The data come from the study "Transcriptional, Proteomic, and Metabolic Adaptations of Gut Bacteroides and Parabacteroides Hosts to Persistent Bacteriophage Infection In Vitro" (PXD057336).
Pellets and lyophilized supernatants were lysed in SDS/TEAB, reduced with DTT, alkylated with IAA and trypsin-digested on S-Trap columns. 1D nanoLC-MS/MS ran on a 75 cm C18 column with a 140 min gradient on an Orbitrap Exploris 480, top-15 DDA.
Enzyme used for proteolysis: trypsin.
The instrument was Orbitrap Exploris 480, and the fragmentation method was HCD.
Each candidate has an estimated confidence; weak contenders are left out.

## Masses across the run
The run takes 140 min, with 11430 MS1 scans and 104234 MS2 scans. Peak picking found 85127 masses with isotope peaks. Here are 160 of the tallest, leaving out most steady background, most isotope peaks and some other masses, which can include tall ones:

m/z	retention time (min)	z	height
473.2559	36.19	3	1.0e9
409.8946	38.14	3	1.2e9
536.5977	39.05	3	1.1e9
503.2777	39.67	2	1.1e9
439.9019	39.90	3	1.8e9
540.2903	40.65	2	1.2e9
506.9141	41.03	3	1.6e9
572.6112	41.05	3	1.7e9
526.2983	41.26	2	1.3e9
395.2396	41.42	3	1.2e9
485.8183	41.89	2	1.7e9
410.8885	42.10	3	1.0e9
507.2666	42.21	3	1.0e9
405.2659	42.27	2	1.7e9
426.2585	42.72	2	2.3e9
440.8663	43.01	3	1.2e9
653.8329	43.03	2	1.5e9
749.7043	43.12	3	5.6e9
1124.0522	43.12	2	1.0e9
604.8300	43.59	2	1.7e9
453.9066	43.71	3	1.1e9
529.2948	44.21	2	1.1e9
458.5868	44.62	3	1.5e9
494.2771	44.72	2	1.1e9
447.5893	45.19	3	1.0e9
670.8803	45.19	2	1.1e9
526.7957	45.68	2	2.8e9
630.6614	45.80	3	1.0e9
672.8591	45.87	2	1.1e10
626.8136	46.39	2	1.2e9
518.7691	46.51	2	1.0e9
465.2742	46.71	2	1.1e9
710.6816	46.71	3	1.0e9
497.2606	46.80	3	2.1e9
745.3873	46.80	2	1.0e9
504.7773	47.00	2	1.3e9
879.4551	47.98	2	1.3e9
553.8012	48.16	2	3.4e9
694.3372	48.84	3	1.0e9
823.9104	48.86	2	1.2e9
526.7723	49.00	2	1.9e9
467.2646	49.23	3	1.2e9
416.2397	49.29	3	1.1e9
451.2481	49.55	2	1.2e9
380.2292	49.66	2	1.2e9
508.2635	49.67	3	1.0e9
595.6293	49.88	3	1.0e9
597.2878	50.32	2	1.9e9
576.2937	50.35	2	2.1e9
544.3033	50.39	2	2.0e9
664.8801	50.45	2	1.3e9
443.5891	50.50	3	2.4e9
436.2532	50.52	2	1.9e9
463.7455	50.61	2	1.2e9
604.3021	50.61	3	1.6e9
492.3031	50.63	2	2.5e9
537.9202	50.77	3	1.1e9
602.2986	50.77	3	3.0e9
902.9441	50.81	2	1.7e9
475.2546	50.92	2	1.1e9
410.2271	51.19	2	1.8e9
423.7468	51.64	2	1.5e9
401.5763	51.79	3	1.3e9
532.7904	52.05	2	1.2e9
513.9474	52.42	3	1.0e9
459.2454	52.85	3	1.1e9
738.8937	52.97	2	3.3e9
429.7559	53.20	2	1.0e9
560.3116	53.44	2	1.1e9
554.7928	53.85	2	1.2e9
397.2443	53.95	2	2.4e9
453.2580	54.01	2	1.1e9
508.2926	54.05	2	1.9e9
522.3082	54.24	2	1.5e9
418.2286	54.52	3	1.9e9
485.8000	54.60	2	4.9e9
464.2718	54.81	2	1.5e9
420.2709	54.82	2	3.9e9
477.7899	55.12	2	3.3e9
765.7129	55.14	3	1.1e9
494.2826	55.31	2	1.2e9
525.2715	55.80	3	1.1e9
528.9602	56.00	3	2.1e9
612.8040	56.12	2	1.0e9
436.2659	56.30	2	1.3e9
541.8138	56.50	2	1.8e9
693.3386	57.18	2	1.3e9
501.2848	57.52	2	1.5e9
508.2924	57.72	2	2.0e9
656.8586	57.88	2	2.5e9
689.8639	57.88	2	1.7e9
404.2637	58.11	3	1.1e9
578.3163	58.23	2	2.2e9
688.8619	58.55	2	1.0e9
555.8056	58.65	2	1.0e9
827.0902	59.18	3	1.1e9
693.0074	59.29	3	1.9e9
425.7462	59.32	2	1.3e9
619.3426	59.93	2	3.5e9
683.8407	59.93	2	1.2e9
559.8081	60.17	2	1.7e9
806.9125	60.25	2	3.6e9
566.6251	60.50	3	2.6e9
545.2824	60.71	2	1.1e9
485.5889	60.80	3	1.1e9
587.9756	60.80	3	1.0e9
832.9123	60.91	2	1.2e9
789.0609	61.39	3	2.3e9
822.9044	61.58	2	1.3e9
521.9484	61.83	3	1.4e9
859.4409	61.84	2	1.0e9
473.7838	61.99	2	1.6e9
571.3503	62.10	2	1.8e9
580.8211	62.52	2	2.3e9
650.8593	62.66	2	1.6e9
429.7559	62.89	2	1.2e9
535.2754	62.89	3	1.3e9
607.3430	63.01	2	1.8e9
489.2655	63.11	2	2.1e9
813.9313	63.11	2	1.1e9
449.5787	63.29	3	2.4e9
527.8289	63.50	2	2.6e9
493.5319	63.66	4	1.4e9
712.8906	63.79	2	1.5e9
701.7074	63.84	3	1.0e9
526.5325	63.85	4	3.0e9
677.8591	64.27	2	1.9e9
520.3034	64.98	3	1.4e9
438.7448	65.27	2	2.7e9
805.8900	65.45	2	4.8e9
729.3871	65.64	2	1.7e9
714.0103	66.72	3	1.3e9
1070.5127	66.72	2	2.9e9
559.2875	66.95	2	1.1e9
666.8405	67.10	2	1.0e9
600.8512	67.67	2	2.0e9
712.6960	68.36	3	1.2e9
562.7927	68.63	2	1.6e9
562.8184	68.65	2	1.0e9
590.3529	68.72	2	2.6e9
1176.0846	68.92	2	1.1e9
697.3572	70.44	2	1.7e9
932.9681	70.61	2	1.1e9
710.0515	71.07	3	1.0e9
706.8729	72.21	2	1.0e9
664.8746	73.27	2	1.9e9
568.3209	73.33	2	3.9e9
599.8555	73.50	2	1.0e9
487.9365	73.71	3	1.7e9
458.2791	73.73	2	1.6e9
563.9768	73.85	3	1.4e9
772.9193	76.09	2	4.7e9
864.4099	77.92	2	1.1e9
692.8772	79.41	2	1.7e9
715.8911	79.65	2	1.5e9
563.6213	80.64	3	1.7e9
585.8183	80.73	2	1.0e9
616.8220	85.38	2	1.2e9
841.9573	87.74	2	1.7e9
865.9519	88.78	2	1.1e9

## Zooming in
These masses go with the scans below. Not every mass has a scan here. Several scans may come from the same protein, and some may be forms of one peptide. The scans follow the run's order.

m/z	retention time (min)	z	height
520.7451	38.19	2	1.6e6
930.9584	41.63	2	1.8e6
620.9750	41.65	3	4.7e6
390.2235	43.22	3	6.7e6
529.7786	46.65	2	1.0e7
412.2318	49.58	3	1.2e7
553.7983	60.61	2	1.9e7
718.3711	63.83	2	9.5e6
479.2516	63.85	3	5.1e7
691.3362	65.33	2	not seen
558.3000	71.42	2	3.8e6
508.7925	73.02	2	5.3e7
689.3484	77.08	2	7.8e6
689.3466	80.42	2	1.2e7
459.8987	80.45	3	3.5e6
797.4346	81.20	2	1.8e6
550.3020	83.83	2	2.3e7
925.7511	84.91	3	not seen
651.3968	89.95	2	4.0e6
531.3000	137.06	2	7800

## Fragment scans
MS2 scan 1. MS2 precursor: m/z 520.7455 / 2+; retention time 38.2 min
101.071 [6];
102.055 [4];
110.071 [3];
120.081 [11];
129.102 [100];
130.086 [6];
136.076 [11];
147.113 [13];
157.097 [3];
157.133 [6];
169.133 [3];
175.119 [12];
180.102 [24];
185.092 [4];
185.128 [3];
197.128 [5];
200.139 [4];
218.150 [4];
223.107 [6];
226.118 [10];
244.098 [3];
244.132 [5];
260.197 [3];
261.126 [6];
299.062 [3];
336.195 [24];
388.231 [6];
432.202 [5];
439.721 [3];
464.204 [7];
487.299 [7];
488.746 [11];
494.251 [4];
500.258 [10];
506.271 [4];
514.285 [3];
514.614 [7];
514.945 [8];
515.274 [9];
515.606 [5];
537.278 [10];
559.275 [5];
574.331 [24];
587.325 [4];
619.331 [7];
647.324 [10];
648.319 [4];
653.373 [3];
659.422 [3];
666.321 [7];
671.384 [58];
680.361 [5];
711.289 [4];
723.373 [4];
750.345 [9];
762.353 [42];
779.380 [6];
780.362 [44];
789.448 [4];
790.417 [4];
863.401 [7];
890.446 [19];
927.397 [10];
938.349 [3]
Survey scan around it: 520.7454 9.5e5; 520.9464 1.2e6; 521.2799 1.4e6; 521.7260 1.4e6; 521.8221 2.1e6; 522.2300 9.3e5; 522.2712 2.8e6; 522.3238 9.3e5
Annotation: immonium Q (101.071) | immonium E (102.055) | immonium F (120.081) | y1 (175.119) | b2-CH4SO (197.128) | b2 (261.126) | y7-CH4SO++ (432.202) | y7++ (464.204) | parent-CH4SO++ (488.746) | y4 (537.278) | y5 (666.321) | y6-H2O (762.353) | y6 (780.362) | y7-CH4SO (863.401) | y7 (927.397)
Peptide call: IM[+15.9949]NESQFR
Confidence: 0.99
Competing matches: none
Probable second peptide in the scan: SRQQFDKPSVVNR (3+), giving y3 (388.231) | y4 (487.299) | b4 (500.258) | y5 (574.331) | b5 (647.324) | y6 (671.384) | b7 (890.446)

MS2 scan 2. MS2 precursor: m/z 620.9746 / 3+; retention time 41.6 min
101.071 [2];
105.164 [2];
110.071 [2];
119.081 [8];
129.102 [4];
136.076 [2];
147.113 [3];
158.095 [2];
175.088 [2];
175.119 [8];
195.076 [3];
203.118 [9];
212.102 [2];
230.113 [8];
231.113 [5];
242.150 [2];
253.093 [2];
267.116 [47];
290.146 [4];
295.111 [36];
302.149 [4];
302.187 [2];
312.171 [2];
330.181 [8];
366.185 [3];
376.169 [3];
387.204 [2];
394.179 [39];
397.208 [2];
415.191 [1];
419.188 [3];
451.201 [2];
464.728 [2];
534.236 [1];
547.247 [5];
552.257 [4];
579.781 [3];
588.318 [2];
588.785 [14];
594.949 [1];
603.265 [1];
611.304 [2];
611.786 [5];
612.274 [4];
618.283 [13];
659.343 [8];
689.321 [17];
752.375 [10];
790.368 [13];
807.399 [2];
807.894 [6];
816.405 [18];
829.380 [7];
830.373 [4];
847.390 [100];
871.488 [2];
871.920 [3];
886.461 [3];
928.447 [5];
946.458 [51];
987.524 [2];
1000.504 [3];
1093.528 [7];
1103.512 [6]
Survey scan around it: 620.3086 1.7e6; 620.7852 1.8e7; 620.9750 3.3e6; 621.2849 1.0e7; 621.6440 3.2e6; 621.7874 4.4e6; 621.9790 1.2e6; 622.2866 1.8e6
Annotation: immonium Q (101.071) | y1-H2O (129.102) | immonium Y (136.076) | y1 (147.113) | b2-H2O (212.102) | b2 (230.113) | a3 (330.181) | y3 (397.208) | b4 (415.191) | y11++ (659.343) | y13++ (752.375) | y14-H2O++ (807.399) | y14-NH3++ (807.894) | y14++ (816.405) | y15-NH3++ (871.920)
Peptide call: TQQGEPERAPEQISYK
Confidence: 0.90
Competing matches: none
Probable second peptide in the scan: M[+15.9949]FVGTAAQEDR (2+), giving y1 (175.119) | y2 (290.146) | b2 (295.111) | b3 (394.179) | y3 (419.188) | b4 (451.201) | y4 (547.247) | y5 (618.283) | y6 (689.321) | y7 (790.368) | y8 (847.390) | y9 (946.458) | y10 (1093.528)

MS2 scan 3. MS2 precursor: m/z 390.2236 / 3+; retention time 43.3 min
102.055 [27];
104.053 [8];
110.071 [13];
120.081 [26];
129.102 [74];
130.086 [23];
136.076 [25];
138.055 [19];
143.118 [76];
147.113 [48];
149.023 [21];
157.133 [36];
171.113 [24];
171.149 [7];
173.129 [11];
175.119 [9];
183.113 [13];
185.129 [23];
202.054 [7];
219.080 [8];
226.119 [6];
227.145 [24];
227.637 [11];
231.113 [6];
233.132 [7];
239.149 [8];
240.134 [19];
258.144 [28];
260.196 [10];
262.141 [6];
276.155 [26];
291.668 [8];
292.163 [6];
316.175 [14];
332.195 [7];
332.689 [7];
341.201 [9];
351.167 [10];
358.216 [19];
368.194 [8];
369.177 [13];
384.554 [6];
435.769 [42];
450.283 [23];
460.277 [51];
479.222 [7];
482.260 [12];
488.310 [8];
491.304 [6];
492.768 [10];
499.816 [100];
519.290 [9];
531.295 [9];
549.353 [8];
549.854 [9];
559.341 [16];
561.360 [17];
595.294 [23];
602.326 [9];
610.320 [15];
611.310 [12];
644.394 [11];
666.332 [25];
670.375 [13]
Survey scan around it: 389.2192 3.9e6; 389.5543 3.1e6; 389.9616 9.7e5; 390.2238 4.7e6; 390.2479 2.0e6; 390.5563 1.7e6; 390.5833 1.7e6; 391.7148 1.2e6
Annotation: no assignments
Peptide call: no confident match

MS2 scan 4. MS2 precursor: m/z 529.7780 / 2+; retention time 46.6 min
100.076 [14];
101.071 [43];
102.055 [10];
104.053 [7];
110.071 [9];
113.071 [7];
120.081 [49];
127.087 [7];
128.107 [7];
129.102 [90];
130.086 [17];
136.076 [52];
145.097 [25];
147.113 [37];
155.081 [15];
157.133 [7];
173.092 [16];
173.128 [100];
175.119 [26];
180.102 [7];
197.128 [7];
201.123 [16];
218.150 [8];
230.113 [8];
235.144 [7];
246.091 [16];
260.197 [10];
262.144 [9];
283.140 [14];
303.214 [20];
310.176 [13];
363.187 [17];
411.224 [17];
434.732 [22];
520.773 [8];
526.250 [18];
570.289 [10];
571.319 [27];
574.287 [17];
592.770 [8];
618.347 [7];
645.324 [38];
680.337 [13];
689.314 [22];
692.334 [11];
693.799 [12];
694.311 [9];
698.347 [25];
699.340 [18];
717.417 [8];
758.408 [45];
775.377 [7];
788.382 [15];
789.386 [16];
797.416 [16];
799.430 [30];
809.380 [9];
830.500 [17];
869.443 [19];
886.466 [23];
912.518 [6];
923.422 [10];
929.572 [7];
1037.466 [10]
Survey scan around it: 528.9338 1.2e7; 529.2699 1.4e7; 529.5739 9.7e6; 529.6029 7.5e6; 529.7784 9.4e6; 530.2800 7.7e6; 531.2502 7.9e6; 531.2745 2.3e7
Annotation: immonium Q (101.071) | y1-H2O (129.102) | y1-NH3 (130.086) | immonium Y (136.076) | a2 (145.097) | y1 (147.113) | b2-H2O (155.081) | b2 (173.092) | b3-H2O (283.140) | y2 (310.176) | y3 (411.224) | y7-H2O++ (434.732) | parent-H2O++ (520.773) | y4 (574.287) | y5 (645.324) | y6 (758.408) | y7-NH3 (869.443) | y7 (886.466)
Peptide call: ATQLAYTYK
Confidence: 0.99
Competing matches: none
Probable second peptide in the scan: KPTDGAAGVVYYTDK (3+), giving y3 (363.187) | y4 (526.250) | b6 (570.289) | y5 (689.314) | b8 (698.347) | y6 (788.382) | b9 (797.416)

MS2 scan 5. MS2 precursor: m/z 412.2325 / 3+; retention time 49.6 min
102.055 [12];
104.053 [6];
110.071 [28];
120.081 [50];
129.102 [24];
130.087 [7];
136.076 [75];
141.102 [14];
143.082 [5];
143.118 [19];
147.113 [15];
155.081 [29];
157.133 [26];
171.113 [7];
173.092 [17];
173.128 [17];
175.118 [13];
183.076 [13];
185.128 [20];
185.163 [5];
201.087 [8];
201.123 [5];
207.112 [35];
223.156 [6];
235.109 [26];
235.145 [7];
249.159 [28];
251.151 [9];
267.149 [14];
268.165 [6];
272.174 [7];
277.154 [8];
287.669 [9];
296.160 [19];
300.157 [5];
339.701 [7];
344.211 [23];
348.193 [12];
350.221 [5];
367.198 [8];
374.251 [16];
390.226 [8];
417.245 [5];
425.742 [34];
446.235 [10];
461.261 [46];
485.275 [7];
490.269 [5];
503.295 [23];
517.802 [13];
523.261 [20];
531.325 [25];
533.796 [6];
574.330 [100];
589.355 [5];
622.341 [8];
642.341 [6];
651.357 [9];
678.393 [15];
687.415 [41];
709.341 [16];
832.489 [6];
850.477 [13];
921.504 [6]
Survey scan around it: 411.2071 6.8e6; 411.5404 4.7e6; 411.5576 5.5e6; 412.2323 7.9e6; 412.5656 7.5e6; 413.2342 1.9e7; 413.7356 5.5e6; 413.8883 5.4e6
Annotation: a1 (102.055) | y1-H2O (129.102) | y1-NH3 (130.087) | immonium Y (136.076) | y1 (147.113) | internal AL-CO (157.133) | a2 (173.092) | b2-H2O (183.076) | internal AL (185.128) | b2 (201.087) | internal AY-CO (207.112) | internal AY (235.109) | internal YI-CO (249.159) | internal YI (277.154) | y5++ (287.669) | b3-H2O (296.160) | y6++ (344.211) | internal LAY (348.193) | b4-H2O (367.198) | y3 (374.251) | y7++ (425.742) | y8++ (461.261) | y4 (503.295) | y9++ (517.802) | y5 (574.330) | y6 (687.415) | y7 (850.477)
Peptide call: EALAYIAEARK
Confidence: 0.99
Competing matches: none

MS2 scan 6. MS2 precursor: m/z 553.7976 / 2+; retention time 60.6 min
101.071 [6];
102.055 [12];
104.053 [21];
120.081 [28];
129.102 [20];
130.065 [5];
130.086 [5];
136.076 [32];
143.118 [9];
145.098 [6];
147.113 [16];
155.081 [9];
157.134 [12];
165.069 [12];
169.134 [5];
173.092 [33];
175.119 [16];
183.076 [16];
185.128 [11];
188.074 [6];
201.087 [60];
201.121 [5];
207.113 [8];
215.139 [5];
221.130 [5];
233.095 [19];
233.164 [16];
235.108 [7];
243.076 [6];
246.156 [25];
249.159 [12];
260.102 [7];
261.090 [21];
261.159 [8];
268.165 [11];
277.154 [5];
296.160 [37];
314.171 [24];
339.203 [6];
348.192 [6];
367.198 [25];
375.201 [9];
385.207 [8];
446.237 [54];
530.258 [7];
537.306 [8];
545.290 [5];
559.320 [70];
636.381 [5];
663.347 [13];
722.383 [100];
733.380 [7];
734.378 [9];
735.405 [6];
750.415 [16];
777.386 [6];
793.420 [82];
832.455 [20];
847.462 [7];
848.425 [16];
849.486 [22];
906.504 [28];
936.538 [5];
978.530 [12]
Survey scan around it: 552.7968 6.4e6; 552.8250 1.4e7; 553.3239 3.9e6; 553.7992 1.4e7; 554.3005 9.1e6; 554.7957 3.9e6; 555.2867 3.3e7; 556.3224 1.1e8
Relative to scan 5, the neutral mass is about 128.10 Da lighter. Shared peaks include scan 5's b2. Shifted by that mass: scan 5's y3 to 246.156 (y2 here), y4 to 375.201 (y3 here), y5 to 446.237 (y4 here), y6 to 559.320 (y5 here), y7 to 722.383 (y6 here).
Annotation: a1 (102.055) | immonium Y (136.076) | internal AL-CO (157.134) | a2 (173.092) | y1 (175.119) | b2-H2O (183.076) | internal AL (185.128) | b2 (201.087) | internal AY-CO (207.113) | internal AY (235.108) | y2 (246.156) | internal YI-CO (249.159) | internal YI (277.154) | b3-H2O (296.160) | b3 (314.171) | internal LAY (348.192) | b4-H2O (367.198) | y3 (375.201) | b4 (385.207) | y4 (446.237) | b5-H2O (530.258) | y5 (559.320) | y6 (722.383) | y7 (793.420) | y8 (906.504)
Peptide call: EALAYIAEAR
Confidence: 0.99
Competing matches: none

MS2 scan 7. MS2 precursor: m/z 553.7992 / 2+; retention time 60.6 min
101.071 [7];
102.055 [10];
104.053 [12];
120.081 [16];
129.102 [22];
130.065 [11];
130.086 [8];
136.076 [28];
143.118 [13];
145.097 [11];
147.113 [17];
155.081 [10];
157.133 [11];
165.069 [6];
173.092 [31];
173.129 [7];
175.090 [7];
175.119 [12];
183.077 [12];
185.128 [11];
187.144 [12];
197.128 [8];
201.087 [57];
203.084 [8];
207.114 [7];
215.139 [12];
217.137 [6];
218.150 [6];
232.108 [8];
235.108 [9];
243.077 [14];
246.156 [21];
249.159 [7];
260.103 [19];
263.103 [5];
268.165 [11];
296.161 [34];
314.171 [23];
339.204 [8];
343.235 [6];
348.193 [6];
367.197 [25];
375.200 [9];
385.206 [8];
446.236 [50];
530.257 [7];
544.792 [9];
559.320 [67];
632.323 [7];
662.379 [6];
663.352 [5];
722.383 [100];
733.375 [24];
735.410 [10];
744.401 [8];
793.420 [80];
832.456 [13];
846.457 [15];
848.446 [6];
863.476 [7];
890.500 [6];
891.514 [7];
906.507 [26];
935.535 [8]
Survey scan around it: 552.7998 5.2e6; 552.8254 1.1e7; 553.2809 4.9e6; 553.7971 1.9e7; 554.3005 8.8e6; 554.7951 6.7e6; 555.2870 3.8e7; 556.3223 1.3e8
The same precursor as scan 6 and at about the same time. Shared peaks include scan 6's y1, y2, y3, y4, y5, y6, y7 and y8.
Annotation: a1 (102.055) | immonium Y (136.076) | internal AL-CO (157.133) | a2 (173.092) | y1 (175.119) | b2-H2O (183.077) | internal AL (185.128) | b2 (201.087) | internal AY-CO (207.114) | internal AY (235.108) | y2 (246.156) | b3-H2O (296.161) | b3 (314.171) | internal LAY (348.193) | b4-H2O (367.197) | y3 (375.200) | b4 (385.206) | y4 (446.236) | b5-H2O (530.257) | parent-H2O++ (544.792) | y5 (559.320) | y6 (722.383) | y7 (793.420) | y8 (906.507)
Peptide call: EALAYIAEAR
Confidence: 0.90
Competing matches: none

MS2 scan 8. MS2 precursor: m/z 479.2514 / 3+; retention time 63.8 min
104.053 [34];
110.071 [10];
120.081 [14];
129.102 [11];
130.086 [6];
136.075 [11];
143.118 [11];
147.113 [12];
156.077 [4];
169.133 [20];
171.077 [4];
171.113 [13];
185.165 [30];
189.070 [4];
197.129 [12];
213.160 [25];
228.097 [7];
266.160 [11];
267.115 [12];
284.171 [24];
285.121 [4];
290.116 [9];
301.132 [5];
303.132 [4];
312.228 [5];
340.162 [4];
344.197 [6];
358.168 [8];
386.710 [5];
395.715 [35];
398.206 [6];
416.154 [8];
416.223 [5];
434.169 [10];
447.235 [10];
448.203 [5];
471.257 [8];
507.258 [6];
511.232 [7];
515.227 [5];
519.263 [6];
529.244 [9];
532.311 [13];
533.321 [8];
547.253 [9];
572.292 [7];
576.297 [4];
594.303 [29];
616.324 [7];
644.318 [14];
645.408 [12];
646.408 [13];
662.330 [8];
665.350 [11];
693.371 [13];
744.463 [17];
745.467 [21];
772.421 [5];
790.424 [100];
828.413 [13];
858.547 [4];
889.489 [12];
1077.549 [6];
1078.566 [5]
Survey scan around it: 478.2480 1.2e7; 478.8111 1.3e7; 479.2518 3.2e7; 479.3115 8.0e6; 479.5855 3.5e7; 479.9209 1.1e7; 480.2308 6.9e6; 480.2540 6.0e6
Annotation: immonium M (104.053) | immonium H (110.071) | immonium F (120.081) | y1-H2O (129.102) | y1-NH3 (130.086) | immonium Y (136.075) | a2 (143.118) | y1 (147.113) | internal VP-CO (169.133) | b2 (171.113) | internal GM (189.070) | internal VP (197.129) | y2-H2O (266.160) | y2 (284.171) | internal TGM (290.116) | internal GSTG (303.132) | internal PVF (344.197) | y6++ (395.715) | b5-H2O (398.206) | y3 (447.235) | internal PVFY (507.258) | b6-H2O (529.244) | b6 (547.253) | y4 (594.303) | internal PVFYH (644.318) | y5 (693.371) | y6 (790.424) | y7 (889.489) | y9 (1077.549)
Peptide call: IGSTGMVPVFYHK
Confidence: 0.99
Competing matches: none

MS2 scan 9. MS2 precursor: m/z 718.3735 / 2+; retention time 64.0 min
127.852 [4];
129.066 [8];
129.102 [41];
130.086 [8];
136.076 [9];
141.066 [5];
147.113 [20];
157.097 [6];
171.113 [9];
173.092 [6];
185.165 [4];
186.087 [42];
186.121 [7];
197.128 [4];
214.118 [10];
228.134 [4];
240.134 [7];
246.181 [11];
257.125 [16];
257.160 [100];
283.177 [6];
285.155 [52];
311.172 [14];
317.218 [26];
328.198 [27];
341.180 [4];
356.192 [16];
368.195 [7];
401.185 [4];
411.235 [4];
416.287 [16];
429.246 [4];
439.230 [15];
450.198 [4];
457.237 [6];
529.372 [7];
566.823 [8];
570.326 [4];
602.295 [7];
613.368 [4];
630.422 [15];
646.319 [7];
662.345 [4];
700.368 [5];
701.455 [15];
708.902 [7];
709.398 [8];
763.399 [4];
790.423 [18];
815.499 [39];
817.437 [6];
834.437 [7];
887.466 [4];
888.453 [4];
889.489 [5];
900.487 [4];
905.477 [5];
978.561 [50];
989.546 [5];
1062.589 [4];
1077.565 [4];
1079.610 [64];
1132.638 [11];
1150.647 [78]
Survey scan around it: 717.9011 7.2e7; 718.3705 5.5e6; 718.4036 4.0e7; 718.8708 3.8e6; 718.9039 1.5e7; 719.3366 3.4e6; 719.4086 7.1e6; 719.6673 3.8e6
The same neutral mass as scan 8, at another charge and at about the same time. The peaks in common include that scan's b2, y1, y6, y7 and y9.
Annotation: y1-H2O (129.102) | y1-NH3 (130.086) | immonium Y (136.076) | y1 (147.113) | b2 (171.113) | b3-H2O (240.134) | b4-H2O (341.180) | b7 (646.319) | y6 (790.423) | y7 (889.489) | y9 (1077.565)
Peptide call: IGSTGMVPVFYHK
Confidence: 0.90
Competing matches: none
Probable second peptide in the scan: AGGVATYNATLVAVK (2+), giving b2 (129.066) | b3 (186.087) | y2 (246.181) | b4 (285.155) | y3 (317.218) | b5 (356.192) | y4 (416.287) | b6 (457.237) | y5 (529.372) | y6 (630.422) | y7 (701.455) | y8 (815.499) | y9 (978.561) | y10 (1079.610) | y11 (1150.647)

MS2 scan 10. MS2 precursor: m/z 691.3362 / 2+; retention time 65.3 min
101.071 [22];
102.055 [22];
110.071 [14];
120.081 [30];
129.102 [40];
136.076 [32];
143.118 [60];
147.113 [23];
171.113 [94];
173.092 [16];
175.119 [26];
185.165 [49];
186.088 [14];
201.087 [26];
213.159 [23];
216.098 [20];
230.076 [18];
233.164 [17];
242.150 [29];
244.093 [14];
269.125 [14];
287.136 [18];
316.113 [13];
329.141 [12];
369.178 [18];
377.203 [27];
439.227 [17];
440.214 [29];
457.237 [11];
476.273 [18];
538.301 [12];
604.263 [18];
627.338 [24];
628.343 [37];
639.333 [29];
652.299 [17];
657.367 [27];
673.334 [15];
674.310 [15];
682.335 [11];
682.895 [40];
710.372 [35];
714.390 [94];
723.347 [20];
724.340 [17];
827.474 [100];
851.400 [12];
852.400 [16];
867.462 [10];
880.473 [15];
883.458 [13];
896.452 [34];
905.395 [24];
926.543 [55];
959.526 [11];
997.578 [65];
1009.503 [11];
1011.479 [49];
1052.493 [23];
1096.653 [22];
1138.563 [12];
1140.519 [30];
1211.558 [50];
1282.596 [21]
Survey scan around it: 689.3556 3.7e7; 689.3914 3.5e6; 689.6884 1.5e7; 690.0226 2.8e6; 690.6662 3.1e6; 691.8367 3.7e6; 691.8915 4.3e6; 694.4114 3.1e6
Annotation: immonium E (102.055) | y1-H2O (129.102) | immonium Y (136.076) | a2 (143.118) | y1 (147.113) | b2 (171.113) | b3 (242.150) | internal AED (316.113) | y3 (377.203) | y7-NH3++ (440.214) | y4 (476.273) | y5 (639.333) | parent-H2O++ (682.335) | y6 (710.372) | y7 (896.452) | y8 (1011.479) | y9 (1140.519) | y10 (1211.558) | y11 (1282.596)
Peptide call: VAAEDWAYVTEK
Confidence: 0.99
Competing matches: none
Probable second peptide in the scan: QGTVAVIGPLGNTR (2+), giving y1 (175.119) | b2 (186.088) | b3 (287.136) | y6 (657.367) | y7 (714.390) | y8 (827.474) | y9 (926.543) | y10 (997.578) | y11 (1096.653)

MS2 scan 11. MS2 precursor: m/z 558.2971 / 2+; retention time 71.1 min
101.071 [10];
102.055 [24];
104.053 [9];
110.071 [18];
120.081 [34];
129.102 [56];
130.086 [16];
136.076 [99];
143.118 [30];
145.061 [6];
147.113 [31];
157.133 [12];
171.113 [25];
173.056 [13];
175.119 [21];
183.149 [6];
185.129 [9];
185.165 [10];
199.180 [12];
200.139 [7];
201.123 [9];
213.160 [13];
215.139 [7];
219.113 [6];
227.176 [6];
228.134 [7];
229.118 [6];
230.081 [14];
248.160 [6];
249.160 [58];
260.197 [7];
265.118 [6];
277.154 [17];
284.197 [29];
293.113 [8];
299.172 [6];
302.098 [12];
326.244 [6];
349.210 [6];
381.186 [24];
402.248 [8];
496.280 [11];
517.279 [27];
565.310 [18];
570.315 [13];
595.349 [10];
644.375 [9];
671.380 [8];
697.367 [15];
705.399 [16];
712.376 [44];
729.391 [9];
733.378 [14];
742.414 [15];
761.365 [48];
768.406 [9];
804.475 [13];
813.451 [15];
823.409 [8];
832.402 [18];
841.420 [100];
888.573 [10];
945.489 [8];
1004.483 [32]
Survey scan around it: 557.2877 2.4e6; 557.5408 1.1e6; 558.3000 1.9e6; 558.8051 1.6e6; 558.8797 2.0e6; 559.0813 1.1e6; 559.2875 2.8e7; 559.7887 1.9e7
Annotation: immonium M (104.053) | y1-H2O (129.102) | y1-NH3 (130.086) | a2 (143.118) | y1 (147.113) | b2 (171.113) | b3 (284.197) | y6++ (381.186) | y4 (517.279) | y6-CH4SO (697.367) | y6 (761.365) | y7-CH4SO (768.406) | y7 (832.402) | y8 (945.489)
Peptide call: GLLAPM[+15.9949]PWSK
Confidence: 0.99
Competing matches: none

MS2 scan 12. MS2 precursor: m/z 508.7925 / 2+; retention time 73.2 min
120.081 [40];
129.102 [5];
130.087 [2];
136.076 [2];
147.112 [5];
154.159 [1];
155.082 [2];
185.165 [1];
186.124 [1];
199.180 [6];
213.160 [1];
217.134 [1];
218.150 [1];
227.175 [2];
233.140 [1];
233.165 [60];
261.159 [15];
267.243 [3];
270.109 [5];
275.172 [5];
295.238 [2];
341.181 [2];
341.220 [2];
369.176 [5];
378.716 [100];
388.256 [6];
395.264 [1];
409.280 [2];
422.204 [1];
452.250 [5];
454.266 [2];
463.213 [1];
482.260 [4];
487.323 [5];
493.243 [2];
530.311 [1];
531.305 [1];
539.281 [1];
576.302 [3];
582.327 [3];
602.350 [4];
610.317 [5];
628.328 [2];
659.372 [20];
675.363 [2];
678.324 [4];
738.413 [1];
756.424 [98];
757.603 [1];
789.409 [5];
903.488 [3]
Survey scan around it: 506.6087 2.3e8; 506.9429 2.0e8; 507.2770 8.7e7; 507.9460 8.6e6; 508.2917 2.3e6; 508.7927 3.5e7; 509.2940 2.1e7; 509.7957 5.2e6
Annotation: immonium F (120.081) | y1-H2O (129.102) | y1-NH3 (130.087) | y1 (147.112) | internal PG (155.082) | internal VL-CO (185.165) | internal VL (213.160) | y2 (218.150) | a2 (233.165) | b2 (261.159) | internal PGD (270.109) | y3 (275.172) | internal PGDV (369.176) | y8++ (378.716) | y4 (388.256) | y9++ (452.250) | internal PGDVL (482.260) | y5 (487.323) | internal PGDVLG (539.281) | y6 (602.350) | y7 (659.372) | y8-H2O (738.413) | y8 (756.424) | y9 (903.488)
Peptide call: IFPGDVLGAK
Confidence: 0.99
Competing matches: none
Probable second peptide in the scan: IINVLGSDGK (2+), giving b2 (227.175) | b3 (341.220) | y5 (463.213) | y6 (576.302) | y7 (675.363) | y8 (789.409)

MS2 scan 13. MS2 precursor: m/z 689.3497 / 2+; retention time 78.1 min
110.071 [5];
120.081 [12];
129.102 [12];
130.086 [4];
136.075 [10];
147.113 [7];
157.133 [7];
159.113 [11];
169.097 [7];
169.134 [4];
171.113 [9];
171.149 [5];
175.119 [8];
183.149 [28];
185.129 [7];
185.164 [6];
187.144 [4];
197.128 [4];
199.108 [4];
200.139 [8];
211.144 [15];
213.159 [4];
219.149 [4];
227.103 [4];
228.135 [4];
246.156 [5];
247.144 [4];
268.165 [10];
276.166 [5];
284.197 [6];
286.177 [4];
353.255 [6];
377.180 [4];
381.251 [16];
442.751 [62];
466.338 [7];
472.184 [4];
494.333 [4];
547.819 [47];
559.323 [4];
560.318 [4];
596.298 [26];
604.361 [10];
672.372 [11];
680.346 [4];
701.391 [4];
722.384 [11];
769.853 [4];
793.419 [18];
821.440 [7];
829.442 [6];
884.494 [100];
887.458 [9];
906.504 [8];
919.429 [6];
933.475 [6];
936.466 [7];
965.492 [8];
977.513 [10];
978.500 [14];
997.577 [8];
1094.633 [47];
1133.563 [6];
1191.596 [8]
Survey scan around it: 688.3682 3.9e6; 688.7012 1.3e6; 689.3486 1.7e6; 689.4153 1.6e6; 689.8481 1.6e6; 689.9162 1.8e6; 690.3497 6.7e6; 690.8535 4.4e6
Annotation: immonium Y (136.075) | y1 (175.119) | y2 (246.156) | b4 (472.184) | y5 (559.323) | y6 (722.384) | y7 (793.419) | y8 (906.504)
Peptide call: C[+39.9949]KEALAYIAEAR
Confidence: 0.35
Competing matches: none

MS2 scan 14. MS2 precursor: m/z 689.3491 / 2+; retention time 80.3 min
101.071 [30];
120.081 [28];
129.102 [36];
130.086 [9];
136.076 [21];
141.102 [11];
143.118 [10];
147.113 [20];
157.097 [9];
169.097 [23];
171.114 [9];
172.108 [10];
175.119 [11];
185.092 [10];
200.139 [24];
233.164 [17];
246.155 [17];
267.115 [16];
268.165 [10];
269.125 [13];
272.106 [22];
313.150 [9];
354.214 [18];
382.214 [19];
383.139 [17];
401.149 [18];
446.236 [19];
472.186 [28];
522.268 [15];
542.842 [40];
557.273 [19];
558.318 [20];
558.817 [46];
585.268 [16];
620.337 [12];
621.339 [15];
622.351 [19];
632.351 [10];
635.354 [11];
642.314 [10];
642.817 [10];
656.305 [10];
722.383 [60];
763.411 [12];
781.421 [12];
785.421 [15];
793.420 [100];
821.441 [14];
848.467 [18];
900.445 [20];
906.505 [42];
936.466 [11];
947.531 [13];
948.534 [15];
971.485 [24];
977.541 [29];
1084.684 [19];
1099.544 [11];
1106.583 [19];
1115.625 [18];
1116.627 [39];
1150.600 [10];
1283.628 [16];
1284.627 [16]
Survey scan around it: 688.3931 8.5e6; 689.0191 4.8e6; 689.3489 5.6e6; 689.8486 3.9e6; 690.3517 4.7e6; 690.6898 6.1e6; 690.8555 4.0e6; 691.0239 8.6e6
Compared with scan 7, the neutral mass is about 271.10 Da heavier. Shared peaks include that scan's y1, y2, y4, y6, y7 and y8. Moved by the same mass: that scan's b2 to 472.186 (b4 here), b3 to 585.268 (b5 here), b4 to 656.305 (b6 here).
Annotation: immonium Y (136.076) | y1 (175.119) | y2 (246.155) | b2 (272.106) | b3-H2O (383.139) | b3 (401.149) | y4 (446.236) | b4 (472.186) | a5 (557.273) | b5 (585.268) | b6 (656.305) | y6 (722.383) | y7 (793.420) | y8 (906.505) | y9 (977.541) | y10 (1106.583)
Peptide call: C[+39.9949]KEALAYIAEAR
Confidence: 0.75
Competing matches: none

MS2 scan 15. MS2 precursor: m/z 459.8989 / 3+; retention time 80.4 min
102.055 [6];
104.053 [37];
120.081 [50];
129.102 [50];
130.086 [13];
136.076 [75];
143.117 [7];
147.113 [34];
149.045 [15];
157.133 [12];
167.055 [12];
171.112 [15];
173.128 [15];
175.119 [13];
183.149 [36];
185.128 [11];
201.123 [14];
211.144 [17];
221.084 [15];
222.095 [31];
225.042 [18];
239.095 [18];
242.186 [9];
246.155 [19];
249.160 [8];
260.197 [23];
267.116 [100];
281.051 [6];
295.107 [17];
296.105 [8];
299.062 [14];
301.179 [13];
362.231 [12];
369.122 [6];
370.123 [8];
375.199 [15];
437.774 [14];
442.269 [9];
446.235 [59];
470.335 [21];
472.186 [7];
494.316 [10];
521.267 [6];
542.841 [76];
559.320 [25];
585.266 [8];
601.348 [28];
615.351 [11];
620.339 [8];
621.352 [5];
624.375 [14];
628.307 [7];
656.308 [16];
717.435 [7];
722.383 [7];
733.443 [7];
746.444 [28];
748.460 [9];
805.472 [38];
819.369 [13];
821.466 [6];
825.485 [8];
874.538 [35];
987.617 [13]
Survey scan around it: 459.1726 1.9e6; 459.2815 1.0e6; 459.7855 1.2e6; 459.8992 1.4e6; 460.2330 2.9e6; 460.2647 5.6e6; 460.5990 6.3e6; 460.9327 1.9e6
Relative to scan 7, this peptide measures about 271.09 Da heavier. Shared peaks include scan 7's y1, y2, y3, y4, y5 and y6. Shifted by that mass: scan 7's b2 to 472.186 (b4 here), b3 to 585.266 (b5 here), b4 to 656.308 (b6 here).
Annotation: immonium E (102.055) | immonium Y (136.076) | y1 (175.119) | y2 (246.155) | y3 (375.199) | internal KEAL (442.269) | y4 (446.235) | b4 (472.186) | y5 (559.320) | b5 (585.266) | a6 (628.307) | b6 (656.308) | y6 (722.383) | b7 (819.369)
Peptide call: C[+39.9949]KEALAYIAEAR
Confidence: 0.70
Competing matches: none

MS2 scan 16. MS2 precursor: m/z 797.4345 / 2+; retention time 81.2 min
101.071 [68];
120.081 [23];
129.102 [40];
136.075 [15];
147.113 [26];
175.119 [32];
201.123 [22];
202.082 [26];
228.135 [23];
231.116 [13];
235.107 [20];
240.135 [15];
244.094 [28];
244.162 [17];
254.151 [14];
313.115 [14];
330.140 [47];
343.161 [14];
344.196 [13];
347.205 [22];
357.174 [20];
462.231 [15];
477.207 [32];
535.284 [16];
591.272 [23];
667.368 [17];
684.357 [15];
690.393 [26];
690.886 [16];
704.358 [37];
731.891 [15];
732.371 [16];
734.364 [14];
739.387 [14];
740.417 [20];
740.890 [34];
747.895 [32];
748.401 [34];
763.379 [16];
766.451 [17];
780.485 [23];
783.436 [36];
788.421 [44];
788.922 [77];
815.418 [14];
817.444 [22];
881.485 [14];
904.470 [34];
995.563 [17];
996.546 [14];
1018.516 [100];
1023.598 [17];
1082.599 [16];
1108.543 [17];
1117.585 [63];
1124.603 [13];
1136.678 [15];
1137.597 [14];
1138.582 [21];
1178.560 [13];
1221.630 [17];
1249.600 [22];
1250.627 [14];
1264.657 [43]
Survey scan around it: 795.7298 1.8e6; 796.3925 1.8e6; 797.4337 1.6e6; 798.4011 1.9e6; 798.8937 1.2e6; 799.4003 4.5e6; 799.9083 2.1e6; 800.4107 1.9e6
Annotation: immonium F (120.081) | y1-H2O (129.102) | y1 (147.113) | b2 (244.094) | b3 (357.174) | y11-NH3++ (667.368) | b6 (684.357) | y12-NH3++ (731.891) | y12++ (740.417) | parent-H2O++ (788.421) | parent-NH3++ (788.922) | y9 (1124.603) | b10 (1178.560)
Peptide call: NELIVDM[+15.9949]VTFLRK
Confidence: 0.98
Competing matches: none
Probable second peptide in the scan: SNQFVNSLLEDTAR (2+), giving y1 (175.119) | b2 (202.082) | b3 (330.140) | y3 (347.205) | y4 (462.231) | b4 (477.207) | y5 (591.272) | y6 (704.358) | y7 (817.444) | y8 (904.470) | y9 (1018.516) | y10 (1117.585) | y11 (1264.657)

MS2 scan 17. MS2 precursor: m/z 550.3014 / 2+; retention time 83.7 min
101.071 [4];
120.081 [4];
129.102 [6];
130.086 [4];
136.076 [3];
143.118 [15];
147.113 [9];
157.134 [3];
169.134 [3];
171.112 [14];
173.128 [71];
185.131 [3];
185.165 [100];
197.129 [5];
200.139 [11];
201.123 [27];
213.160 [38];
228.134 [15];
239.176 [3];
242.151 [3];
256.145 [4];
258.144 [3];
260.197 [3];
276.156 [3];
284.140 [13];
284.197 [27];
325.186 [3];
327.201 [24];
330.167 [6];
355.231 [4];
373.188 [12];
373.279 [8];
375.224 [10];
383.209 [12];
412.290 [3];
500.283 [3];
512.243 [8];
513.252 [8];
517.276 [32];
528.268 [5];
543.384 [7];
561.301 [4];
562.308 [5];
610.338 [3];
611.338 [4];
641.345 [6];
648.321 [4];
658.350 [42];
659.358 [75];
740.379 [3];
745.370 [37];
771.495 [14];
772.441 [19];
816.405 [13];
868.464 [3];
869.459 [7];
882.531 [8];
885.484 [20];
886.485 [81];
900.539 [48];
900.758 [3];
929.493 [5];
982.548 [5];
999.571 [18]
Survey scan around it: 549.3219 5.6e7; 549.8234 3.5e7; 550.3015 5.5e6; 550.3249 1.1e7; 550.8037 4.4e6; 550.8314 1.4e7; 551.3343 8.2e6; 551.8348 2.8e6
Relative to scan 11, this peptide measures about 15.99 Da lighter. Shared peaks include that scan's b2, b3, y1 and y4. Shifted by that mass, divided by the ion's charge: scan 11's y6 to 745.370, y6++ to 373.188, y7 to 816.405, y8 to 929.493.
Annotation: y1-H2O (129.102) | y1-NH3 (130.086) | a2 (143.118) | y1 (147.113) | b2 (171.112) | b3 (284.197) | b4 (355.231) | y6++ (373.188) | y4 (517.276) | y5 (648.321) | y6 (745.370) | y7 (816.405) | y8 (929.493)
Peptide call: GLLAPMPWSK
Confidence: 0.99
Competing matches: none
Probable second peptide in the scan: TVEIDGILLK (2+), giving b2 (201.123) | y2 (260.197) | b3 (330.167) | y3 (373.279) | y5 (543.384) | y7 (771.495) | y8 (900.539)

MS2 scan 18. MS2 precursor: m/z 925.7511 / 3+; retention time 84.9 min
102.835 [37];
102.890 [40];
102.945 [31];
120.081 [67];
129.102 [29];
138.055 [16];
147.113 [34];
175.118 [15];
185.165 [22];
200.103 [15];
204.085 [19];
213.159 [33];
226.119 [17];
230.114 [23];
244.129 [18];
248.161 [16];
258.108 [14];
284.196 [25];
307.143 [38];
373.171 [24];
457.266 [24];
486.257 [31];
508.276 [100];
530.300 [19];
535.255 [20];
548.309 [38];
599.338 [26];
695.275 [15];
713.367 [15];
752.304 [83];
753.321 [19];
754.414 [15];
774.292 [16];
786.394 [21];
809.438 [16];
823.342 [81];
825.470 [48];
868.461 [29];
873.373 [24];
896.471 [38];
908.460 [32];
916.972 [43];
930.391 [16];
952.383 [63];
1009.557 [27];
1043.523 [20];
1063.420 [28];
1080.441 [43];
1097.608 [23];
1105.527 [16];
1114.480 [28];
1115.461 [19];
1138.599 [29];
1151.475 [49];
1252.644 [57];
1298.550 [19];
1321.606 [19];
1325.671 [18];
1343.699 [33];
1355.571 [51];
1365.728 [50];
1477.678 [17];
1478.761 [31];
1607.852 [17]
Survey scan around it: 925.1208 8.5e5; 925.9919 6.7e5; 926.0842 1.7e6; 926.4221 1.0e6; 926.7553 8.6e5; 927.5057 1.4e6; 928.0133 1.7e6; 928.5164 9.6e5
Annotation: immonium F (120.081) | y1-H2O (129.102) | y1 (147.113) | a2 (185.165) | internal AQ (200.103) | b2 (213.159) | internal QE-CO (230.114) | internal QE (258.108) | b3 (284.196) | y2 (307.143) | b5-H2O (530.300) | y4 (535.255) | b5 (548.309) | y5 (695.275) | y6 (752.304) | y7 (823.342) | y8 (952.383) | y9-NH3 (1063.420) | y9 (1080.441) | b11 (1105.527) | y21++ (1114.480) | y10 (1151.475) | y11 (1298.550) | b13 (1321.606) | y12 (1355.571) | b15 (1477.678)
Peptide call: LVAYTPGC[+57.0215]GSVSEVGFAQEAGC[+57.0215]DLC[+57.0215]K
Confidence: 0.99
Competing matches: none
Probable second peptide in the scan: DKEILNELSSTLPYTK (2+), giving b2 (244.129) | y2 (248.161) | b3 (373.171) | b4 (486.257) | y4 (508.276) | b5 (599.338) | y7 (809.438) | y8 (896.471) | y9 (1009.557) | y10 (1138.599) | y11 (1252.644) | b12 (1343.699) | y12 (1365.728) | y14 (1607.852)

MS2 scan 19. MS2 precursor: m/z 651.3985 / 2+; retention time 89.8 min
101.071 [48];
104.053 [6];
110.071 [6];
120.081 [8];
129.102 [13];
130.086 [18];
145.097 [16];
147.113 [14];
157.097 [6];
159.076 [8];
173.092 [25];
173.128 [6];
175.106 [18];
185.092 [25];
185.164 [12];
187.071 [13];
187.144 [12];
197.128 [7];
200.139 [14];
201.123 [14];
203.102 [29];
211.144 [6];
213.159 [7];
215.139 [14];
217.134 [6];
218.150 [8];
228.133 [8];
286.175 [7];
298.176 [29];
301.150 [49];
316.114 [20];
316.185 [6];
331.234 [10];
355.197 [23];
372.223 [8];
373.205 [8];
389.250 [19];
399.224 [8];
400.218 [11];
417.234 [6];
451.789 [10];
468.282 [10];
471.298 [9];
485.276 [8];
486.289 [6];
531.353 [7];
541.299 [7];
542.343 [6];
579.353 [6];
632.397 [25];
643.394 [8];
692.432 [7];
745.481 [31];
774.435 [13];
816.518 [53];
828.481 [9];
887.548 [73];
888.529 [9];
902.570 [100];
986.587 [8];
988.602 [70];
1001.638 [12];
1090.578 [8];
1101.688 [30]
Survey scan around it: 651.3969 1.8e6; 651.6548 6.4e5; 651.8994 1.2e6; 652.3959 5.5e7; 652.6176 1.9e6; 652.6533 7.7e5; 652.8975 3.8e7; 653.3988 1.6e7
Annotation: immonium Q (101.071) | immonium F (120.081) | y1-H2O (129.102) | y1-NH3 (130.086) | a2 (145.097) | y1 (147.113) | b2 (173.092) | y2-H2O (200.139) | y2-NH3 (201.123) | y2 (218.150) | internal ITA (286.175) | b3 (301.150) | a4 (372.223) | b4 (400.218) | y8++ (451.789) | internal PIIF (471.298) | y5 (579.353) | y6 (692.432) | y8 (902.570) | y9 (1001.638)
Peptide call: TAQVPIIFITAK
Confidence: 0.90
Competing matches: none
Probable second peptide in the scan: TTLTAAITTVLAK (2+), giving b2 (203.102) | b3 (316.185) | y3 (331.234) | b4 (417.234) | y5 (531.353) | y6 (632.397) | y7 (745.481) | y8 (816.518) | y10 (988.602) | y11 (1101.688)

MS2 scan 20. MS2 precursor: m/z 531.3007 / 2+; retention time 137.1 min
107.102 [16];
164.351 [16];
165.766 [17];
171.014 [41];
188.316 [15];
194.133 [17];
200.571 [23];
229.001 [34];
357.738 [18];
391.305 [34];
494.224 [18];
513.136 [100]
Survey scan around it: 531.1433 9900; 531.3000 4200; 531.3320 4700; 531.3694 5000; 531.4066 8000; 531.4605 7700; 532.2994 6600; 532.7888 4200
Annotation: y4 (494.224)
Peptide call: KILNVSEMK
Confidence: 0.45
Competing matches: none

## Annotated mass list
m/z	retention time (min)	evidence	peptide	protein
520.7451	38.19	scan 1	IM[+15.9949]NESQFR	Porin subfamily protein (A0A6N2XJH4)
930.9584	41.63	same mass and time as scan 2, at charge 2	TQQGEPERAPEQISYK	DNA-binding response regulator (A0A412P4A0)
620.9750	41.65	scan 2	TQQGEPERAPEQISYK	DNA-binding response regulator (A0A412P4A0)
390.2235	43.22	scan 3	unlabelled	-
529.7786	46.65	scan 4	ATQLAYTYK	Porin subfamily protein (A0A6N2XJH4)
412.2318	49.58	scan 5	EALAYIAEARK	Bifunctional 4-hydroxy-2-oxoglutarate aldolase/2-dehydro-3-deoxy-phosphogluconate aldolase (A0A415MUU7)
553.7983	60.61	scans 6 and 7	EALAYIAEAR	Bifunctional 4-hydroxy-2-oxoglutarate aldolase/2-dehydro-3-deoxy-phosphogluconate aldolase (A0A415MUU7)
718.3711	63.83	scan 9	IGSTGMVPVFYHK	Bifunctional 4-hydroxy-2-oxoglutarate aldolase/2-dehydro-3-deoxy-phosphogluconate aldolase (A0A415MUU7)
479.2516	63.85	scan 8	IGSTGMVPVFYHK	Bifunctional 4-hydroxy-2-oxoglutarate aldolase/2-dehydro-3-deoxy-phosphogluconate aldolase (A0A415MUU7)
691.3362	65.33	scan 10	VAAEDWAYVTEK	Bifunctional 4-hydroxy-2-oxoglutarate aldolase/2-dehydro-3-deoxy-phosphogluconate aldolase (A0A415MUU7)
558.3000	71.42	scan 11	GLLAPM[+15.9949]PWSK	Bifunctional 4-hydroxy-2-oxoglutarate aldolase/2-dehydro-3-deoxy-phosphogluconate aldolase (A0A415MUU7)
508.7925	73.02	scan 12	IFPGDVLGAK	Bifunctional 4-hydroxy-2-oxoglutarate aldolase/2-dehydro-3-deoxy-phosphogluconate aldolase (A0A415MUU7)
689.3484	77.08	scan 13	C[+39.9949]KEALAYIAEAR (only a guess)	Bifunctional 4-hydroxy-2-oxoglutarate aldolase/2-dehydro-3-deoxy-phosphogluconate aldolase (A0A415MUU7), if the peptide is right
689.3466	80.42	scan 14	C[+39.9949]KEALAYIAEAR (uncertain)	Bifunctional 4-hydroxy-2-oxoglutarate aldolase/2-dehydro-3-deoxy-phosphogluconate aldolase (A0A415MUU7), if the peptide is right
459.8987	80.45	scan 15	C[+39.9949]KEALAYIAEAR (uncertain)	Bifunctional 4-hydroxy-2-oxoglutarate aldolase/2-dehydro-3-deoxy-phosphogluconate aldolase (A0A415MUU7), if the peptide is right
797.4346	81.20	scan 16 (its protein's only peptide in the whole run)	NELIVDM[+15.9949]VTFLRK	DUF262 domain-containing protein (A0A4V3RPE0) (rests on one peptide)
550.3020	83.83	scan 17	GLLAPMPWSK	Bifunctional 4-hydroxy-2-oxoglutarate aldolase/2-dehydro-3-deoxy-phosphogluconate aldolase (A0A415MUU7)
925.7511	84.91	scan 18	LVAYTPGC[+57.0215]GSVSEVGFAQEAGC[+57.0215]DLC[+57.0215]K	Bifunctional 4-hydroxy-2-oxoglutarate aldolase/2-dehydro-3-deoxy-phosphogluconate aldolase (A0A415MUU7)
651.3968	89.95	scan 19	TAQVPIIFITAK	DNA-binding response regulator (A0A412P4A0)
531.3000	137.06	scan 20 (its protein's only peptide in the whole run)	KILNVSEMK (only a guess)	Uncharacterized protein (A0A4Q5HB46), if the peptide is right (rests on one peptide)

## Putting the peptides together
- Scans 1 and 4: 2 peptides of Porin subfamily protein (BILFYP9_04922, A0A6N2XJH4, Bacteroides intestinalis). These scans cover residues 52-59 and 200-208 of its 426 residues.
- Scans 2 and 19: 2 peptides of DNA-binding response regulator (DWX27_18690, A0A412P4A0, Bacteroides intestinalis). These scans cover residues 74-85 and 123-138 of its 229 residues.
- Scans 5, 6, 7, 8, 9, 10, 11, 12, 17 and 18: 7 peptides of Bifunctional 4-hydroxy-2-oxoglutarate aldolase/2-dehydro-3-deoxy-phosphogluconate aldolase (DW712_18330, A0A415MUU7, Bacteroides intestinalis). These scans cover residues 13-25, 113-148, 152-161, 198-209 and 212-222 of its 222 residues. Scans 13, 14 and 15 may belong here too.